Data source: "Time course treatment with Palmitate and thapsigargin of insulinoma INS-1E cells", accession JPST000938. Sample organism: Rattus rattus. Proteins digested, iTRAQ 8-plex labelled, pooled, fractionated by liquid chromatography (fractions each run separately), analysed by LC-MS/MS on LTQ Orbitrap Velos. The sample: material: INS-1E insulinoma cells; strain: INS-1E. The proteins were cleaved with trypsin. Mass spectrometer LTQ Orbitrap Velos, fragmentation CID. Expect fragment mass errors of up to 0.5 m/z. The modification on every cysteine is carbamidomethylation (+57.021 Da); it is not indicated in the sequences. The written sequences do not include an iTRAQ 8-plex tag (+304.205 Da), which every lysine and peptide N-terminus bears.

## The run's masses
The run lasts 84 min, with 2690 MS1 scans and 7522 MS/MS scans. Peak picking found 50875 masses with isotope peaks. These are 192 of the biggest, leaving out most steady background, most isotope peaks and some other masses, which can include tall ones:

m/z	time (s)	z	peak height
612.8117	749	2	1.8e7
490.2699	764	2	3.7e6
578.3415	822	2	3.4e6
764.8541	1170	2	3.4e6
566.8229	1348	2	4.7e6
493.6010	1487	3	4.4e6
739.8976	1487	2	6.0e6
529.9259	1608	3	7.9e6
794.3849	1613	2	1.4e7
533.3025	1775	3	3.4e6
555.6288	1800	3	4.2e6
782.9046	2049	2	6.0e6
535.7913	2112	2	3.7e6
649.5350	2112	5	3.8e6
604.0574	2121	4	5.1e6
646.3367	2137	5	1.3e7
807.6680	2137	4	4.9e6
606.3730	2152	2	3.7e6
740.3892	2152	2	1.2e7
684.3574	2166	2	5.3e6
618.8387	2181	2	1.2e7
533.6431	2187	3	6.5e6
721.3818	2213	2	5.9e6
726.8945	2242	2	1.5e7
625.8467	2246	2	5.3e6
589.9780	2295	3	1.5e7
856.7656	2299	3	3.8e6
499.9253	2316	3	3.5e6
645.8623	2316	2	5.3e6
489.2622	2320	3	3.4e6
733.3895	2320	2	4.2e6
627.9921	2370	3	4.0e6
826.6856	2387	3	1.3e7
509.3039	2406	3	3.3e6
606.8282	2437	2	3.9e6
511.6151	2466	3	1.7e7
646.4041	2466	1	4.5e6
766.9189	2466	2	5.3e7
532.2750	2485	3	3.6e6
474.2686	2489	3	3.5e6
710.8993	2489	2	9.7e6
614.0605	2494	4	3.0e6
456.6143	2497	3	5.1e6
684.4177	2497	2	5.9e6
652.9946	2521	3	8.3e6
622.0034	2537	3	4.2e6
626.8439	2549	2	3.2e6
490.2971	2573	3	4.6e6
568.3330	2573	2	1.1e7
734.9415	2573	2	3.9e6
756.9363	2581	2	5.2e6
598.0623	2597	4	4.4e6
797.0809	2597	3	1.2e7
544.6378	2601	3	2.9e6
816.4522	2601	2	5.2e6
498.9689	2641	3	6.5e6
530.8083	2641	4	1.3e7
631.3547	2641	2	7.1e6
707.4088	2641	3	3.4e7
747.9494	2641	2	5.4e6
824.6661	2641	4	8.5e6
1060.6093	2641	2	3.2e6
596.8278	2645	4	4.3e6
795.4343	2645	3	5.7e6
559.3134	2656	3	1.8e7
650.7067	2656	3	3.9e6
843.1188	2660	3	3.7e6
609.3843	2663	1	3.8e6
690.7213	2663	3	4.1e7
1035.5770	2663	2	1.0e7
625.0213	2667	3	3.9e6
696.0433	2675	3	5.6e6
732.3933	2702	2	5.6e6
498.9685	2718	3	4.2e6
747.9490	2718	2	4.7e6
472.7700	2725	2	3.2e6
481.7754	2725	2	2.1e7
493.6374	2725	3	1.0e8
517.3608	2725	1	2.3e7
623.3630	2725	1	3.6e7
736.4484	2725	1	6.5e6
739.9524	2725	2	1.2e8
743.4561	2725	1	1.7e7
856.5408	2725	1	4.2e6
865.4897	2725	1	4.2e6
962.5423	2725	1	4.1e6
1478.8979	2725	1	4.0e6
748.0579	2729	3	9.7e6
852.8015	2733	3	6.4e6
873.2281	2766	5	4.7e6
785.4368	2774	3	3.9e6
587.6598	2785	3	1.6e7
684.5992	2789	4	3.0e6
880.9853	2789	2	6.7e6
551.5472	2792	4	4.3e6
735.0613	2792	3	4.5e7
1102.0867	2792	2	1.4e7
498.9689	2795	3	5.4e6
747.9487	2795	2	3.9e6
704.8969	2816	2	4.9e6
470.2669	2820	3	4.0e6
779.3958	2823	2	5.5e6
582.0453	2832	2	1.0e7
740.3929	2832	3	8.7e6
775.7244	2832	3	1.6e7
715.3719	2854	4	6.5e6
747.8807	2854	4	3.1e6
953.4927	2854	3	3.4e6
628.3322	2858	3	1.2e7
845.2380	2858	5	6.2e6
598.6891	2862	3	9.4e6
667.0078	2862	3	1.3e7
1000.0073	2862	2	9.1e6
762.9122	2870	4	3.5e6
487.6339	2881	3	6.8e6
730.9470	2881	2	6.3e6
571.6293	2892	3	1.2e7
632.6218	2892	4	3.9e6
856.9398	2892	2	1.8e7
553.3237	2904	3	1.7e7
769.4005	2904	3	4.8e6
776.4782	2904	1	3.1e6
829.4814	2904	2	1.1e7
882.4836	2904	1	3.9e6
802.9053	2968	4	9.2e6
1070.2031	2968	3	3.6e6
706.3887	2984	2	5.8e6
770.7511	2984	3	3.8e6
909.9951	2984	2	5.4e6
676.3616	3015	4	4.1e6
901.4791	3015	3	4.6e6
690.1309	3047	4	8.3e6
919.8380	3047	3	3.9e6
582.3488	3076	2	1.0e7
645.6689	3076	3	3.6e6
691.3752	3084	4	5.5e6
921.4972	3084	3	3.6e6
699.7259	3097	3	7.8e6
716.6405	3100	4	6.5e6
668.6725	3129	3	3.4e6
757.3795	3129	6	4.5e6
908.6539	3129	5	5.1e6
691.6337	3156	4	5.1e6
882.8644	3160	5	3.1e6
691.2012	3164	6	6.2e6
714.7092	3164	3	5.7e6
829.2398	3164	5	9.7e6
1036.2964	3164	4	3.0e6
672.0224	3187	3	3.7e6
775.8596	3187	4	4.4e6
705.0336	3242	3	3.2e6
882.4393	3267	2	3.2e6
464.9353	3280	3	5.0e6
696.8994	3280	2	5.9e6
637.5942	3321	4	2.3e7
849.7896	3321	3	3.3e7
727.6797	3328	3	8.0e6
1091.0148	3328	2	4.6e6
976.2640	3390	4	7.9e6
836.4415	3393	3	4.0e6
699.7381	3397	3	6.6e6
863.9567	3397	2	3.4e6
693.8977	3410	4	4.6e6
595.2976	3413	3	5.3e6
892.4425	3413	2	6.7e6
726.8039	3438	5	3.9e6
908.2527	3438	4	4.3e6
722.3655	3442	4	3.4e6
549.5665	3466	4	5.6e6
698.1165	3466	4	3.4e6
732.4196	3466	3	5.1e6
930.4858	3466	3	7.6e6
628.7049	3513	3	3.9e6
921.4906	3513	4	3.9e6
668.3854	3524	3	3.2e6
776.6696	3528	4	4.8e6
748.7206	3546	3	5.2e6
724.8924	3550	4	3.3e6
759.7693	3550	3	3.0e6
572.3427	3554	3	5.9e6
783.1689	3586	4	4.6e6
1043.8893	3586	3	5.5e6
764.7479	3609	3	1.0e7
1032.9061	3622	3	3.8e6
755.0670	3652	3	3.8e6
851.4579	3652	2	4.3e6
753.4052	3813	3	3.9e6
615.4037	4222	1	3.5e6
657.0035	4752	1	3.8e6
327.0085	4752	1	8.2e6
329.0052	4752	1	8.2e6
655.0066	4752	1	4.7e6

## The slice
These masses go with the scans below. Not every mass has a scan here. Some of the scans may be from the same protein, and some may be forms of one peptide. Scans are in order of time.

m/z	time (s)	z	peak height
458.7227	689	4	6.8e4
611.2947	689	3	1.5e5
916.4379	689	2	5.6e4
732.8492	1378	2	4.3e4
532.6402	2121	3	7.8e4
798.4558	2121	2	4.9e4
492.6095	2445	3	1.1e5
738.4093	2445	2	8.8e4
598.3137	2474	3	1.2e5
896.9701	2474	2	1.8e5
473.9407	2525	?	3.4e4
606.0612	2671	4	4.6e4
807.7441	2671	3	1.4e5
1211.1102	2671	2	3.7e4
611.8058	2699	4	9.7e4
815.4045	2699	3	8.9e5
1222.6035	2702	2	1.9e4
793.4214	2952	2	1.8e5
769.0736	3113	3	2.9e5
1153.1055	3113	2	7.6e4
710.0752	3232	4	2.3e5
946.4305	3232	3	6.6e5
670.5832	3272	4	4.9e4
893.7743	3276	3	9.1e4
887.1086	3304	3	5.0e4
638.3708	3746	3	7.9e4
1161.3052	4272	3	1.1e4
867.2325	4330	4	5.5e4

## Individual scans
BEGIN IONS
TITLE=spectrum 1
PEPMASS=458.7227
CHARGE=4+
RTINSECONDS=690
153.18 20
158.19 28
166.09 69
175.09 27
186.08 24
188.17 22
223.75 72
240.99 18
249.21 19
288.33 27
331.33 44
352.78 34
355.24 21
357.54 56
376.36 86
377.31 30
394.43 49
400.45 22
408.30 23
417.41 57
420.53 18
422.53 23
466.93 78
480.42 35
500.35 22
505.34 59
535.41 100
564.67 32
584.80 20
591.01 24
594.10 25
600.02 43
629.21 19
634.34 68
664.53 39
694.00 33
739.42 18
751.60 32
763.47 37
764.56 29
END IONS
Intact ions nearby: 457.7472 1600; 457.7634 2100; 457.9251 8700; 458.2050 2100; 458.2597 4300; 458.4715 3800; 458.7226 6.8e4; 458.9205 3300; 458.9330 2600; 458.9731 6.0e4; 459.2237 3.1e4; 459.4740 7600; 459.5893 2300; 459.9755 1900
Explained peaks:
- y1, 175.09
- y2, 331.33
- y3++, 223.75
- y4++, 288.33
- y5++, 352.78
- y6++, 417.41
- y7++, 466.93
- y8++, 535.41
- y8+++, 357.54
- y9++, 600.02
- y9+++, 400.45
- y10++, 664.53
- b1, 376.36
- b2, 505.34
- b3, 634.34
- b4, 763.47
- b6++, 500.35
- b7++, 564.67
- b8++, 629.21
- b9++, 694.00
- b10++, 751.60
- y1-NH3, 158.19
- y6-H2O++, 408.30
- y9-H2O++, 591.01
- b1 isotope, 377.31
Best hit: AEEEHVEEEDRR [confident, 99%]
Source protein: Erythrocyte membrane protein band 4.1-like 3 (Epb41l3, A6KF70, Rattus norvegicus)

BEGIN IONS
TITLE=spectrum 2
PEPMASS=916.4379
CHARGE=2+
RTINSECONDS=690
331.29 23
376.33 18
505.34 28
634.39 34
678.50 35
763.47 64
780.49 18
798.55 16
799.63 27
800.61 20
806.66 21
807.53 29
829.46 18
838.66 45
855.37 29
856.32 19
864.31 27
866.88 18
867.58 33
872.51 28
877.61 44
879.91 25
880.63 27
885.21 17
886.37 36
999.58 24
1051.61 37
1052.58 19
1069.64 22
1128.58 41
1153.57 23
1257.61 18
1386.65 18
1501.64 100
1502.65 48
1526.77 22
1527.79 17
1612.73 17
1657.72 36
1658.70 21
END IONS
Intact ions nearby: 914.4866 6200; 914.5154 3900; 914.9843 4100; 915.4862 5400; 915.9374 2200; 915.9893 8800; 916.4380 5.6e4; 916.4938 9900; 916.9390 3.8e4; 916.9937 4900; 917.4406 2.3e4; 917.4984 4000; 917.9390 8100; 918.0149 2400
The same neutral mass as scan 1, at another charge and at about the same time. Shared peaks include that scan's b1, b2, b3, b4 and y2.
Explained peaks:
- y2, 331.29
- y8, 1069.64
- b1, 376.33
- b2, 505.34
- b3, 634.39
- b4, 763.47
- b6, 999.58
- b7, 1128.58
- b8, 1257.61
- b9, 1386.65
- b10, 1501.64
- b11, 1657.72
- b11++, 829.46
- a5, 872.51
- b10 isotope, 1502.65
- b11 isotope, 1658.70
Best hit: AEEEHVEEEDRR [confident, 99%]
Source protein: Erythrocyte membrane protein band 4.1-like 3 (Epb41l3, A6KF70, Rattus norvegicus)

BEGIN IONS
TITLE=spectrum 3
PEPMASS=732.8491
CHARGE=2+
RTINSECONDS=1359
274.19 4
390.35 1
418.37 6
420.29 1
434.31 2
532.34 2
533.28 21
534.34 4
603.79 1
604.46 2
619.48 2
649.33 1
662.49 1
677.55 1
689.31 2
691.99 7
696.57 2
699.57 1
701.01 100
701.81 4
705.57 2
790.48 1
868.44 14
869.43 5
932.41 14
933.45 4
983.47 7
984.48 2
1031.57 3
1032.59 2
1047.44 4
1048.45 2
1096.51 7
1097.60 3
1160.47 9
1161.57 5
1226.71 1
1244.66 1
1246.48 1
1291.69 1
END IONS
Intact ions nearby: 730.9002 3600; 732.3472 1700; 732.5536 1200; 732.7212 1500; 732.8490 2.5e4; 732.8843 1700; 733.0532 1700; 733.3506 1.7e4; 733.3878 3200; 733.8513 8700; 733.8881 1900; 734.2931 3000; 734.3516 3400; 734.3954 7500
Explained peaks:
- y8, 932.41
- y9, 1047.44
- b1, 418.37
- b2, 533.28
- b8, 1161.57
- a1, 390.35
- b2 isotope, 534.34
- y8 isotope, 933.45
- y9 isotope, 1048.45
Best hit: LDGSM[Oxidation]SYSER [probable, 90%]
Source protein: Proliferation-associated SNF2-like protein (Hells, M0R5Q8, Rattus norvegicus)

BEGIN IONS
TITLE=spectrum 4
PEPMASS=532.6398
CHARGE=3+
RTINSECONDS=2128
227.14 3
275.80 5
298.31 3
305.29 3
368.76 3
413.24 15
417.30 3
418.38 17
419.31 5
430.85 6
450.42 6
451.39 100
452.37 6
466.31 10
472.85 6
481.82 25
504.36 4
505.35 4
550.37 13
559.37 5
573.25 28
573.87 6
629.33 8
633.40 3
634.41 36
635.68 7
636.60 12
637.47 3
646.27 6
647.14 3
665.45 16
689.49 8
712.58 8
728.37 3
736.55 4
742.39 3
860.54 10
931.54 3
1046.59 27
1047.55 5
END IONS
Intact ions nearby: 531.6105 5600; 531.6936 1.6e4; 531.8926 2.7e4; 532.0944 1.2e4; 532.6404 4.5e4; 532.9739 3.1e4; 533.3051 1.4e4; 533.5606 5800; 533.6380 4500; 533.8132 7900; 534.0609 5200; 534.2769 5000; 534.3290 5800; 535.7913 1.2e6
Explained peaks:
- y1, 451.39
- y2, 550.37
- y2++, 275.80
- y3, 665.45
- y4, 736.55
- y4++, 368.76
- y6++, 481.82
- b1, 418.38
- b2, 505.35
- b3, 634.41
- b5, 860.54
- b5++, 430.85
- b6, 931.54
- b6++, 466.31
- b7, 1046.59
- b8++, 573.25
- y6-H2O++, 472.85
- b1 isotope, 419.31
- y1 isotope, 452.37
- b7 isotope, 1047.55
Best hit: ISEPEADVK [confident, 99%]
Source protein: E3 ubiquitin-protein ligase listerin (Ltn1, F1M9Q3, Rattus norvegicus)

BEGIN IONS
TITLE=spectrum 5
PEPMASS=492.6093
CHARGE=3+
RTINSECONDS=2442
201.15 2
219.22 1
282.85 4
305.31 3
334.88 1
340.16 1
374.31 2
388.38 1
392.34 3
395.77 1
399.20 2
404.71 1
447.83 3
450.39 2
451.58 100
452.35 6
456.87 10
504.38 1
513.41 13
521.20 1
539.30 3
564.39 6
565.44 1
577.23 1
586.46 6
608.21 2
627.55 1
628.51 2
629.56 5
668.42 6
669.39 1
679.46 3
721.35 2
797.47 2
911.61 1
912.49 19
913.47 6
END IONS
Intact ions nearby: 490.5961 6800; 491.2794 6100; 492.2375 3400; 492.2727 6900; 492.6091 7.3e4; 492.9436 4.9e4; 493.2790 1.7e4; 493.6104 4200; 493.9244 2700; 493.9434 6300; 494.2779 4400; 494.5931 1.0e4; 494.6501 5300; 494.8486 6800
Explained peaks:
- y1, 451.58
- y2, 564.39
- y2++, 282.85
- y3, 679.46
- b1, 392.34
- b2, 539.30
- b3, 668.42
- b4, 797.47
- b5, 912.49
- b5++, 456.87
- b6++, 513.41
- b5-H2O++, 447.83
- y2 isotope, 565.44
- b3 isotope, 669.39
- b5 isotope, 913.47
Best hit: SFEEDLK [confident, 99%]
Source protein: Endoribonuclease Dicer (Dicer1, A6JER2, Rattus norvegicus)

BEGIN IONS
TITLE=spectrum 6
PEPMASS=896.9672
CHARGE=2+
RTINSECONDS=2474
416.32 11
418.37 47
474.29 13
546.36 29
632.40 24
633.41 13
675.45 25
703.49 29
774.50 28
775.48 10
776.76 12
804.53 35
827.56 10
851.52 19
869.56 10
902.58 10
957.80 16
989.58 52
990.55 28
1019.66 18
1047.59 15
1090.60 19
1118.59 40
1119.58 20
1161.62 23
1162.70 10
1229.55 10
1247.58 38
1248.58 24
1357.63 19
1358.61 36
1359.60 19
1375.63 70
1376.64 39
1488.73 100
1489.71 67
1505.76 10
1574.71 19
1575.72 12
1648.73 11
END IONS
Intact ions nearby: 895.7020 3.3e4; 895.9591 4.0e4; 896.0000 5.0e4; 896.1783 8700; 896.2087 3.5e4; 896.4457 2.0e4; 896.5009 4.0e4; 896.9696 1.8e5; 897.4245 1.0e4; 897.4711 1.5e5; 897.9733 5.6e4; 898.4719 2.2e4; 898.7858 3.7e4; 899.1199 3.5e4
Explained peaks:
- y3, 416.32
- y5, 632.40
- y6, 703.49
- y7, 774.50
- y8, 902.58
- y9, 989.58
- y10, 1118.59
- y11, 1247.58
- y12, 1375.63
- b1, 418.37
- b2, 546.36
- b3, 675.45
- b4, 804.53
- b6, 1019.66
- b7, 1090.60
- b8, 1161.62
- b11, 1505.76
- y11-H2O, 1229.55
- y12-H2O, 1357.63
- b11-NH3, 1488.73
- y5 isotope, 633.41
- y7 isotope, 775.48
- y9 isotope, 990.55
- y10 isotope, 1119.58
- b8 isotope, 1162.70
- y11 isotope, 1248.58
- y12 isotope, 1376.64
- b11-NH3 isotope, 1489.71
Best hit: LQEESQAASEQLR [confident, 99%]
Source protein: Signal-induced proliferation-associated 1 like 3 (Sipa1l3, F1LYG2, Rattus norvegicus)

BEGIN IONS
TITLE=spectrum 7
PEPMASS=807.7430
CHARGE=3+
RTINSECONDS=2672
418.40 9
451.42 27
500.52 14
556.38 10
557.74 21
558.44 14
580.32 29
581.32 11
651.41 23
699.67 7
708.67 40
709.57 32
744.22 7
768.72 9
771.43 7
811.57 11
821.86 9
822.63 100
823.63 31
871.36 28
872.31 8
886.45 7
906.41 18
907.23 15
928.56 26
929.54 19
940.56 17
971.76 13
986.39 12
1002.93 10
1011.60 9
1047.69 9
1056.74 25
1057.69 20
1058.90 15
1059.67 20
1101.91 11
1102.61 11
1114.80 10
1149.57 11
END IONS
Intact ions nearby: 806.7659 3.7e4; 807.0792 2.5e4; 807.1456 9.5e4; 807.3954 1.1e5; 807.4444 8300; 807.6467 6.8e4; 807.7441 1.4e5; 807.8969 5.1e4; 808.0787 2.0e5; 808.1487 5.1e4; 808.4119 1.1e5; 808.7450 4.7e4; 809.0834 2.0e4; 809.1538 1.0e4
Explained peaks:
- y1, 451.42
- y3, 651.41
- y4, 811.57
- y5, 940.56
- y6, 1011.60
- y14++, 1002.93
- b1, 418.40
- b4, 822.63
- b6, 1047.69
- b14++, 986.39
- b4 isotope, 823.63
Best hit: LYQIPQTDM[Oxidation]AECAEK [confident, 99%]
Source protein: Neurofibromin 1 (Nf1, A0A0G2JWL3, Rattus norvegicus)

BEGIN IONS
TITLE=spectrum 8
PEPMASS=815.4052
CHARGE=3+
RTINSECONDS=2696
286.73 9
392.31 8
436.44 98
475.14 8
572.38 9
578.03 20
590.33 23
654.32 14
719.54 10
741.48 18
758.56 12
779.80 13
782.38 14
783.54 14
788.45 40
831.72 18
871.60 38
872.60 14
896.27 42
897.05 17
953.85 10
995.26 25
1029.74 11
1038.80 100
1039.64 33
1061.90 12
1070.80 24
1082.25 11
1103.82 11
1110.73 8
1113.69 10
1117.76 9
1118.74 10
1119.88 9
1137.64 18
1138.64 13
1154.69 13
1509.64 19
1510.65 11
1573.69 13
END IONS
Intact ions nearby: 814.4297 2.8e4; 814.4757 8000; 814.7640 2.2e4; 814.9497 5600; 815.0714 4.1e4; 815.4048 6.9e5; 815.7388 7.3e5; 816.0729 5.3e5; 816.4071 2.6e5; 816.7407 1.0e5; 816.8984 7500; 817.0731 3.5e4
Explained peaks:
- y5, 572.38
- y5++, 286.73
- y7, 758.56
- y8, 871.60
- y8++, 436.44
- y11, 1154.69
- y11++, 578.03
- y16++, 831.72
- y17++, 896.27
- y18++, 953.85
- b1, 392.31
- b3, 654.32
- b12, 1573.69
- y7-NH3, 741.48
- y11-NH3, 1137.64
- y11-NH3 isotope, 1138.64
Best hit: SM[Oxidation]DEFTASTPADLGEAGRLR [probable, 90%]
Source protein: Wings apart-like protein homolog (Wapl, D4ADT3, Rattus norvegicus)

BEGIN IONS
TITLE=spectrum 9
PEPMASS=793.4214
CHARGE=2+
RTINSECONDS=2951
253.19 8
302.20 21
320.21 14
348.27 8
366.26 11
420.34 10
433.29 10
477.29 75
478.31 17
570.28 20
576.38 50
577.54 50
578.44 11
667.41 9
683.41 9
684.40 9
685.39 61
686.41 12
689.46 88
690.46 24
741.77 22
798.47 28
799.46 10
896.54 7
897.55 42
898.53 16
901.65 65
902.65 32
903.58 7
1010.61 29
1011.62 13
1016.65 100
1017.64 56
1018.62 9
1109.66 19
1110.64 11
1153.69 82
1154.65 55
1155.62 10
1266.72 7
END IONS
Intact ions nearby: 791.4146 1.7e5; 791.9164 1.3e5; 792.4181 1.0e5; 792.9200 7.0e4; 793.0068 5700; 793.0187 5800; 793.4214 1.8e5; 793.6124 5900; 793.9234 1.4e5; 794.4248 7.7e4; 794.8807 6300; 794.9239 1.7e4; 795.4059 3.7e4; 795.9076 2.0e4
Explained peaks: -
Best hit: no confident match

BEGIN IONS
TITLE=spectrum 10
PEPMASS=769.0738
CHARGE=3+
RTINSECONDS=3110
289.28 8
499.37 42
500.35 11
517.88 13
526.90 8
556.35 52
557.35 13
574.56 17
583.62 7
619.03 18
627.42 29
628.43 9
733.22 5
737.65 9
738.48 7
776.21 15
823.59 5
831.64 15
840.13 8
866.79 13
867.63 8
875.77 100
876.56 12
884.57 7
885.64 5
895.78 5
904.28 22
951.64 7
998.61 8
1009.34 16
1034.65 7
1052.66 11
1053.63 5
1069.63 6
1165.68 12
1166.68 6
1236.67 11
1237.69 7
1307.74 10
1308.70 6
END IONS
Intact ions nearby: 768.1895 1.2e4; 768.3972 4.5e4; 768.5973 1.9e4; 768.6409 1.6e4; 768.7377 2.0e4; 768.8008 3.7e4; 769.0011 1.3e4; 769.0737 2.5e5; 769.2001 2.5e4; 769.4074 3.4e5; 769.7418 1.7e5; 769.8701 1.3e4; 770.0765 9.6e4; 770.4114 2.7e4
Explained peaks:
- y2, 289.28
- y4, 499.37
- y5, 556.35
- y6, 627.42
- y8, 884.57
- y9, 998.61
- y10, 1069.63
- b4, 823.59
- b5, 951.64
- b6, 1052.66
- b7, 1165.68
- b9, 1307.74
- b11++, 776.21
- b12++, 840.13
- b13++, 875.77
- b14++, 904.28
- b16++, 1009.34
- b6-H2O, 1034.65
- b13-H2O++, 866.79
- b8 or y12-NH3, 1236.67
- y4 isotope, 500.35
- y5 isotope, 557.35
- y6 isotope, 628.43
- y8 isotope, 885.64
- b6 isotope, 1053.63
- b7 isotope, 1166.68
- b9 isotope, 1308.70
Best hit: IEFEQTLAANEQAGPINR [confident, 99%]
Source protein: a variant or close relative of E3 ubiquitin-protein ligase BRE1B (Rnf40, Q8CJB9, Rattus norvegicus)

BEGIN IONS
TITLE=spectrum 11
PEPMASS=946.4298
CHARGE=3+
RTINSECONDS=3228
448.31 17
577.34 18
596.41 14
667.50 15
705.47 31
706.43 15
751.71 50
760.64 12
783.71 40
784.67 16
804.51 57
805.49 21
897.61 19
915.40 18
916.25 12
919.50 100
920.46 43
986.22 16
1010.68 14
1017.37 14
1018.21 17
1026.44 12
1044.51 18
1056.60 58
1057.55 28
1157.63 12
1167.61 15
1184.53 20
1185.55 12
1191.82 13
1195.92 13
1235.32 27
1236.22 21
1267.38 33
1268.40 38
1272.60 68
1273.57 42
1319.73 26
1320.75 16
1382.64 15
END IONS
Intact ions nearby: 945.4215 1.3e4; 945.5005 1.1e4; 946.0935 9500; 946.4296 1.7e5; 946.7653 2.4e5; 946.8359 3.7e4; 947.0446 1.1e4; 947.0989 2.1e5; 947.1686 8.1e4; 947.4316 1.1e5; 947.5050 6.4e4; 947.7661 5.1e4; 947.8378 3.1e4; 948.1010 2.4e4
Explained peaks:
- y3, 448.31
- y4, 577.34
- y5, 705.47
- y6, 804.51
- y7, 919.50
- y8, 1056.60
- y9, 1184.53
- y12++, 783.71
- y14++, 897.61
- b3, 596.41
- b6, 1044.51
- b7, 1157.63
- b8, 1272.60
- b14++, 1017.37
- b17++, 1195.92
- y9-NH3, 1167.61
- y5 isotope, 706.43
- y6 isotope, 805.49
- y7 isotope, 920.46
- y8 isotope, 1057.55
- y9 isotope, 1185.55
- b8 isotope, 1273.57
Best hit: SFGW[Dioxidation]ETLDSFM[Oxidation]QHDVQELCR [probable, 85%]; other [unlikely, 15%]
Source protein: Ubiquitin carboxyl-terminal hydrolase 7 (Usp7, Q4VSI4, Rattus norvegicus)

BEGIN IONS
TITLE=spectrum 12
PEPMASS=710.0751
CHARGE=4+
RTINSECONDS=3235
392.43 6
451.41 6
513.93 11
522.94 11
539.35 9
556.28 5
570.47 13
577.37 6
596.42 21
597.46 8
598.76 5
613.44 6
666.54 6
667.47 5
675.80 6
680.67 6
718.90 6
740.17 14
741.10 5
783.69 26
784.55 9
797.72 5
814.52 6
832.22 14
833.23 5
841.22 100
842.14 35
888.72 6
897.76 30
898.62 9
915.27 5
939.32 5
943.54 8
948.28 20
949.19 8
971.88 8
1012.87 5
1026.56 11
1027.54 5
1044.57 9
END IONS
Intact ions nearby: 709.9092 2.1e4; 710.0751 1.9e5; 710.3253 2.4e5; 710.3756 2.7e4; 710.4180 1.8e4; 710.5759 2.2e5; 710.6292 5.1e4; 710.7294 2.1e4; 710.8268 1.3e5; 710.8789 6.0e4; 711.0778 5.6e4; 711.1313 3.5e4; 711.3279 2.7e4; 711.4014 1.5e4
Same neutral mass as scan 11, in a different charge state and at about the same time. Recurring here: that scan's b3, b6, y4, y12++ and y14++.
Explained peaks:
- y4, 577.37
- y10++, 666.54
- y11++, 740.17
- y12++, 783.69
- y13++, 841.22
- y14++, 897.76
- y15++, 948.28
- b1, 392.43
- b2, 539.35
- b3, 596.42
- b4, 814.52
- b5, 943.54
- b6, 1044.57
- b6-H2O, 1026.56
- y12+++ or b6++, 522.94
- b3 isotope, 597.46
- b6-H2O isotope, 1027.54
Best hit: SFGW[Dioxidation]ETLDSFM[Oxidation]QHDVQELCR [likely, 80%]; SFGW[Dioxidation]ETLDSFMQH[Oxidation]DVQELCR [unlikely, 10%]
The fragments leave the site open.
Source protein: Ubiquitin carboxyl-terminal hydrolase 7 (Usp7, Q4VSI4, Rattus norvegicus)

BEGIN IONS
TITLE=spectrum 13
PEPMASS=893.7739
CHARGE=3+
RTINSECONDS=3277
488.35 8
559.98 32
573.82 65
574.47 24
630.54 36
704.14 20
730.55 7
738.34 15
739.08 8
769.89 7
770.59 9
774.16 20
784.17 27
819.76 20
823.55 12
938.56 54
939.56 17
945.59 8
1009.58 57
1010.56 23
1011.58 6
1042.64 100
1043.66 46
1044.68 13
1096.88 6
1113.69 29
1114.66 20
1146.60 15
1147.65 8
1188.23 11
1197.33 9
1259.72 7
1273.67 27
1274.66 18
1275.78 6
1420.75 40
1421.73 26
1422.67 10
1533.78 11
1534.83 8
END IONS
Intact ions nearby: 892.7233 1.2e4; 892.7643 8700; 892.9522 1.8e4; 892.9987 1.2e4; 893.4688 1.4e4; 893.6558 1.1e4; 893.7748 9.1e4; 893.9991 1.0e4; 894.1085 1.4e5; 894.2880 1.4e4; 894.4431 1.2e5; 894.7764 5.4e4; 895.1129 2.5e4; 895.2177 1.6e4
Explained peaks:
- y4, 488.35
- y6, 730.55
- y8, 945.59
- y9, 1042.64
- y10, 1113.69
- y11, 1273.67
- y12, 1420.75
- y13, 1533.78
- b4, 823.55
- b5, 938.56
- b6, 1009.58
- b7, 1146.60
- b7++, 573.82
- b8, 1259.72
- b8++, 630.54
- b9++, 704.14
- b10++, 784.17
- b11++, 819.76
- b16++, 1096.88
- b5 isotope, 939.56
- b6 isotope, 1010.56
- y9 isotope, 1043.66
- b7 isotope, 1147.65
- y11 isotope, 1274.66
- y12 isotope, 1421.73
- y13 isotope, 1534.83
Best hit: FQQDDAHIFCAPSQLEAEIR [confident, 99%]
Source protein: Threonine--tRNA ligase, mitochondrial (Tars2, Q68FW7, Rattus norvegicus)

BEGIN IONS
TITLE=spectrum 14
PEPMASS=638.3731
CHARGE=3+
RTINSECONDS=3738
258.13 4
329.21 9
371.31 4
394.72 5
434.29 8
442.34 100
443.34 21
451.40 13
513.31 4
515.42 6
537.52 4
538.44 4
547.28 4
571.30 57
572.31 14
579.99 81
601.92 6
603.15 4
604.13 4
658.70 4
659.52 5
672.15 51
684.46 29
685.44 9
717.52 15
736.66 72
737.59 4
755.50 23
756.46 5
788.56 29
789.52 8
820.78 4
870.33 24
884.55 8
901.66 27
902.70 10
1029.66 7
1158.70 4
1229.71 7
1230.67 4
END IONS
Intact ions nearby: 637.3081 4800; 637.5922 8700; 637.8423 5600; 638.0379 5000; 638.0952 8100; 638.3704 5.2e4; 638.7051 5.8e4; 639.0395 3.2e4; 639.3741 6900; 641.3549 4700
Explained peaks:
- y4, 442.34
- y5, 571.30
- y6, 684.46
- y7, 755.50
- y8, 884.55
- b1, 434.29
- b2, 547.28
- b4, 717.52
- b5, 788.56
- b6, 901.66
- b6++, 451.40
- b7, 1029.66
- b7++, 515.42
- b8, 1158.70
- b8++, 579.99
- b9, 1229.71
- b10++, 672.15
- b11++, 736.66
- b13++, 820.78
- b14++, 870.33
- y4 isotope, 443.34
- y5 isotope, 572.31
- y6 isotope, 685.44
- y7 isotope, 756.46
- b5 isotope, 789.52
- b6 isotope, 902.70
- b9 isotope, 1230.67
Best hit: ELGLALQEALEPAVR [confident, 99%]
Source protein: Exosome complex component MTR3 (Exosc6, D3ZW38, Rattus norvegicus)

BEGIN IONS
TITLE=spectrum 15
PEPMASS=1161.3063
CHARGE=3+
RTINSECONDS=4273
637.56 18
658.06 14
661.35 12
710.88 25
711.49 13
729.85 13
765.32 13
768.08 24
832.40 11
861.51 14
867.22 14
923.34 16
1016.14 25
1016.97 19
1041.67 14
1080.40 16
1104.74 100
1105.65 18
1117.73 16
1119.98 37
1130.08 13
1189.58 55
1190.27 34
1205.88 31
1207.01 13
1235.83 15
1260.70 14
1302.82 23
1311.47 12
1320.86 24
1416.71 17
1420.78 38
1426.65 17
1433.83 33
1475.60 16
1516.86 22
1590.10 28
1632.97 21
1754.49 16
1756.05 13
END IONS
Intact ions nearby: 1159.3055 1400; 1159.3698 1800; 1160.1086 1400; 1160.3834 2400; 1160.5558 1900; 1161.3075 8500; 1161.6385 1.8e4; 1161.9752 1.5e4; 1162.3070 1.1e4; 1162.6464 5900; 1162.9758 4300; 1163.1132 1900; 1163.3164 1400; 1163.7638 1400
Explained peaks:
- y3, 637.56
- y8, 1104.74
- y9, 1205.88
- y10, 1320.86
- y11, 1433.83
- y14++, 867.22
- b3, 711.49
- b10, 1420.78
- b19++, 1189.58
- y10-H2O, 1302.82
- b14-H2O++, 923.34
- b16-H2O++, 1016.14
- b18-H2O++, 1130.08
- y8 isotope, 1105.65
- y9 isotope, 1207.01
Best hit: FVCAQLP[Oxidation]NAVLESISVIDTPGILSGEK [unlikely, 35%]; other [likely, 65%]
Source protein: EH domain-containing protein 3 (Ehd3, Q8R491, Rattus norvegicus), if the peptide is right

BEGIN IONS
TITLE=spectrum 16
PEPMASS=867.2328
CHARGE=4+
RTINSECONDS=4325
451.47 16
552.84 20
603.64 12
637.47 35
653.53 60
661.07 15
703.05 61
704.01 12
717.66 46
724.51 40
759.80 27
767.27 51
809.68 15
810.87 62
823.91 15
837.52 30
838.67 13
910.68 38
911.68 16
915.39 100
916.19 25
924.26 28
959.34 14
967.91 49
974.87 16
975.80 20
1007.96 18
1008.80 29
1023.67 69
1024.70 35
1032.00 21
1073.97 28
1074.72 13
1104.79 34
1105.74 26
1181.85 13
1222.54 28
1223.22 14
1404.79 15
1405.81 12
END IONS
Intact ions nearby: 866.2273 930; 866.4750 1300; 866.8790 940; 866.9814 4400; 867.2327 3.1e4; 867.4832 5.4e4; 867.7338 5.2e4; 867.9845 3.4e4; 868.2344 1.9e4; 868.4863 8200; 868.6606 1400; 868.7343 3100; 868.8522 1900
Explained peaks:
- y1, 451.47
- y3, 637.47
- y4, 724.51
- y5, 837.52
- y8, 1104.79
- y8++, 552.84
- y9++, 603.64
- y10++, 661.07
- y11++, 717.66
- y12++, 767.27
- y13++, 810.87
- y15++, 910.68
- y17++, 1032.00
- y21++, 1222.54
- b6, 1023.67
- b9++, 653.53
- b10, 1404.79
- b10++, 703.05
- b14++, 924.26
- b15++, 967.91
- b17++, 1073.97
- b19++, 1181.85
- b14-H2O++, 915.39
- y5 isotope, 838.67
- b6 isotope, 1024.70
- y8 isotope, 1105.74
- b10 isotope, 1405.81
Best hit: FVCAQLPNAVLESISVIDTPGILSGEK [confident, 99%]
Source protein: EH domain-containing protein 3 (Ehd3, Q8R491, Rattus norvegicus)

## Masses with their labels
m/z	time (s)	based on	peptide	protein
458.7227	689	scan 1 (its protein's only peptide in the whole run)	AEEEHVEEEDRR	Epb41l3 (rests on one peptide)
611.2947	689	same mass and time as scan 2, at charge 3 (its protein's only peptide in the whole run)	AEEEHVEEEDRR	Epb41l3 (rests on one peptide)
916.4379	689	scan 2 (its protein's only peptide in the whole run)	AEEEHVEEEDRR	Epb41l3 (rests on one peptide)
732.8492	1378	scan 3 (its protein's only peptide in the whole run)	LDGSM[Oxidation]SYSER	Hells (rests on one peptide)
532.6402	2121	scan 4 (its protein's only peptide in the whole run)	ISEPEADVK	Ltn1 (rests on one peptide)
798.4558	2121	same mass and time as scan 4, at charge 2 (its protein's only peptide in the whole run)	ISEPEADVK	Ltn1 (rests on one peptide)
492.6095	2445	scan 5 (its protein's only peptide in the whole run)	SFEEDLK	Dicer1 (rests on one peptide)
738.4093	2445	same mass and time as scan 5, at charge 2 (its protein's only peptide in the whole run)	SFEEDLK	Dicer1 (rests on one peptide)
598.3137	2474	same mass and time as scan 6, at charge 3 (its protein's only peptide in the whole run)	LQEESQAASEQLR	Sipa1l3 (rests on one peptide)
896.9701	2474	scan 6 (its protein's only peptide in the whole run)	LQEESQAASEQLR	Sipa1l3 (rests on one peptide)
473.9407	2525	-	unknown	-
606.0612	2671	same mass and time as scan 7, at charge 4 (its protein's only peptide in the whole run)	LYQIPQTDM[Oxidation]AECAEK	Nf1 (rests on one peptide)
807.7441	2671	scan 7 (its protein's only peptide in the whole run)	LYQIPQTDM[Oxidation]AECAEK	Nf1 (rests on one peptide)
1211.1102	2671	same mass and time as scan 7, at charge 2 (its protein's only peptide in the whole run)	LYQIPQTDM[Oxidation]AECAEK	Nf1 (rests on one peptide)
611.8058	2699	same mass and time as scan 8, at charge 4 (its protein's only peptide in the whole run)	SM[Oxidation]DEFTASTPADLGEAGRLR	Wapl (rests on one peptide)
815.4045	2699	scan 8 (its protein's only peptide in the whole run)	SM[Oxidation]DEFTASTPADLGEAGRLR	Wapl (rests on one peptide)
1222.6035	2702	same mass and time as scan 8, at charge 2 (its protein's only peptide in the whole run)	SM[Oxidation]DEFTASTPADLGEAGRLR	Wapl (rests on one peptide)
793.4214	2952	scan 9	unknown	-
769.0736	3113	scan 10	IEFEQTLAANEQAGPINR	a variant or close relative of Rnf40
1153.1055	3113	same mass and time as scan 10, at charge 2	IEFEQTLAANEQAGPINR	a variant or close relative of Rnf40
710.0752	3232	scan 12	SFGW[Dioxidation]ETLDSFM[Oxidation]QHDVQELCR (site uncertain)	Usp7
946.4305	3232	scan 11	SFGW[Dioxidation]ETLDSFM[Oxidation]QHDVQELCR	Usp7
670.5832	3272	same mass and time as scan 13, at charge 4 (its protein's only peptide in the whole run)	FQQDDAHIFCAPSQLEAEIR	Tars2 (rests on one peptide)
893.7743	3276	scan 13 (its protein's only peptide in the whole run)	FQQDDAHIFCAPSQLEAEIR	Tars2 (rests on one peptide)
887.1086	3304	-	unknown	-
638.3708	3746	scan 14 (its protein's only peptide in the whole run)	ELGLALQEALEPAVR	Exosc6 (rests on one peptide)
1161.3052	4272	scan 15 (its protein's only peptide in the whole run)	FVCAQLP[Oxidation]NAVLESISVIDTPGILSGEK (only a guess)	Ehd3, if the peptide is right (rests on one peptide)
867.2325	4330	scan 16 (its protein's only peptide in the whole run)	FVCAQLPNAVLESISVIDTPGILSGEK	Ehd3 (rests on one peptide)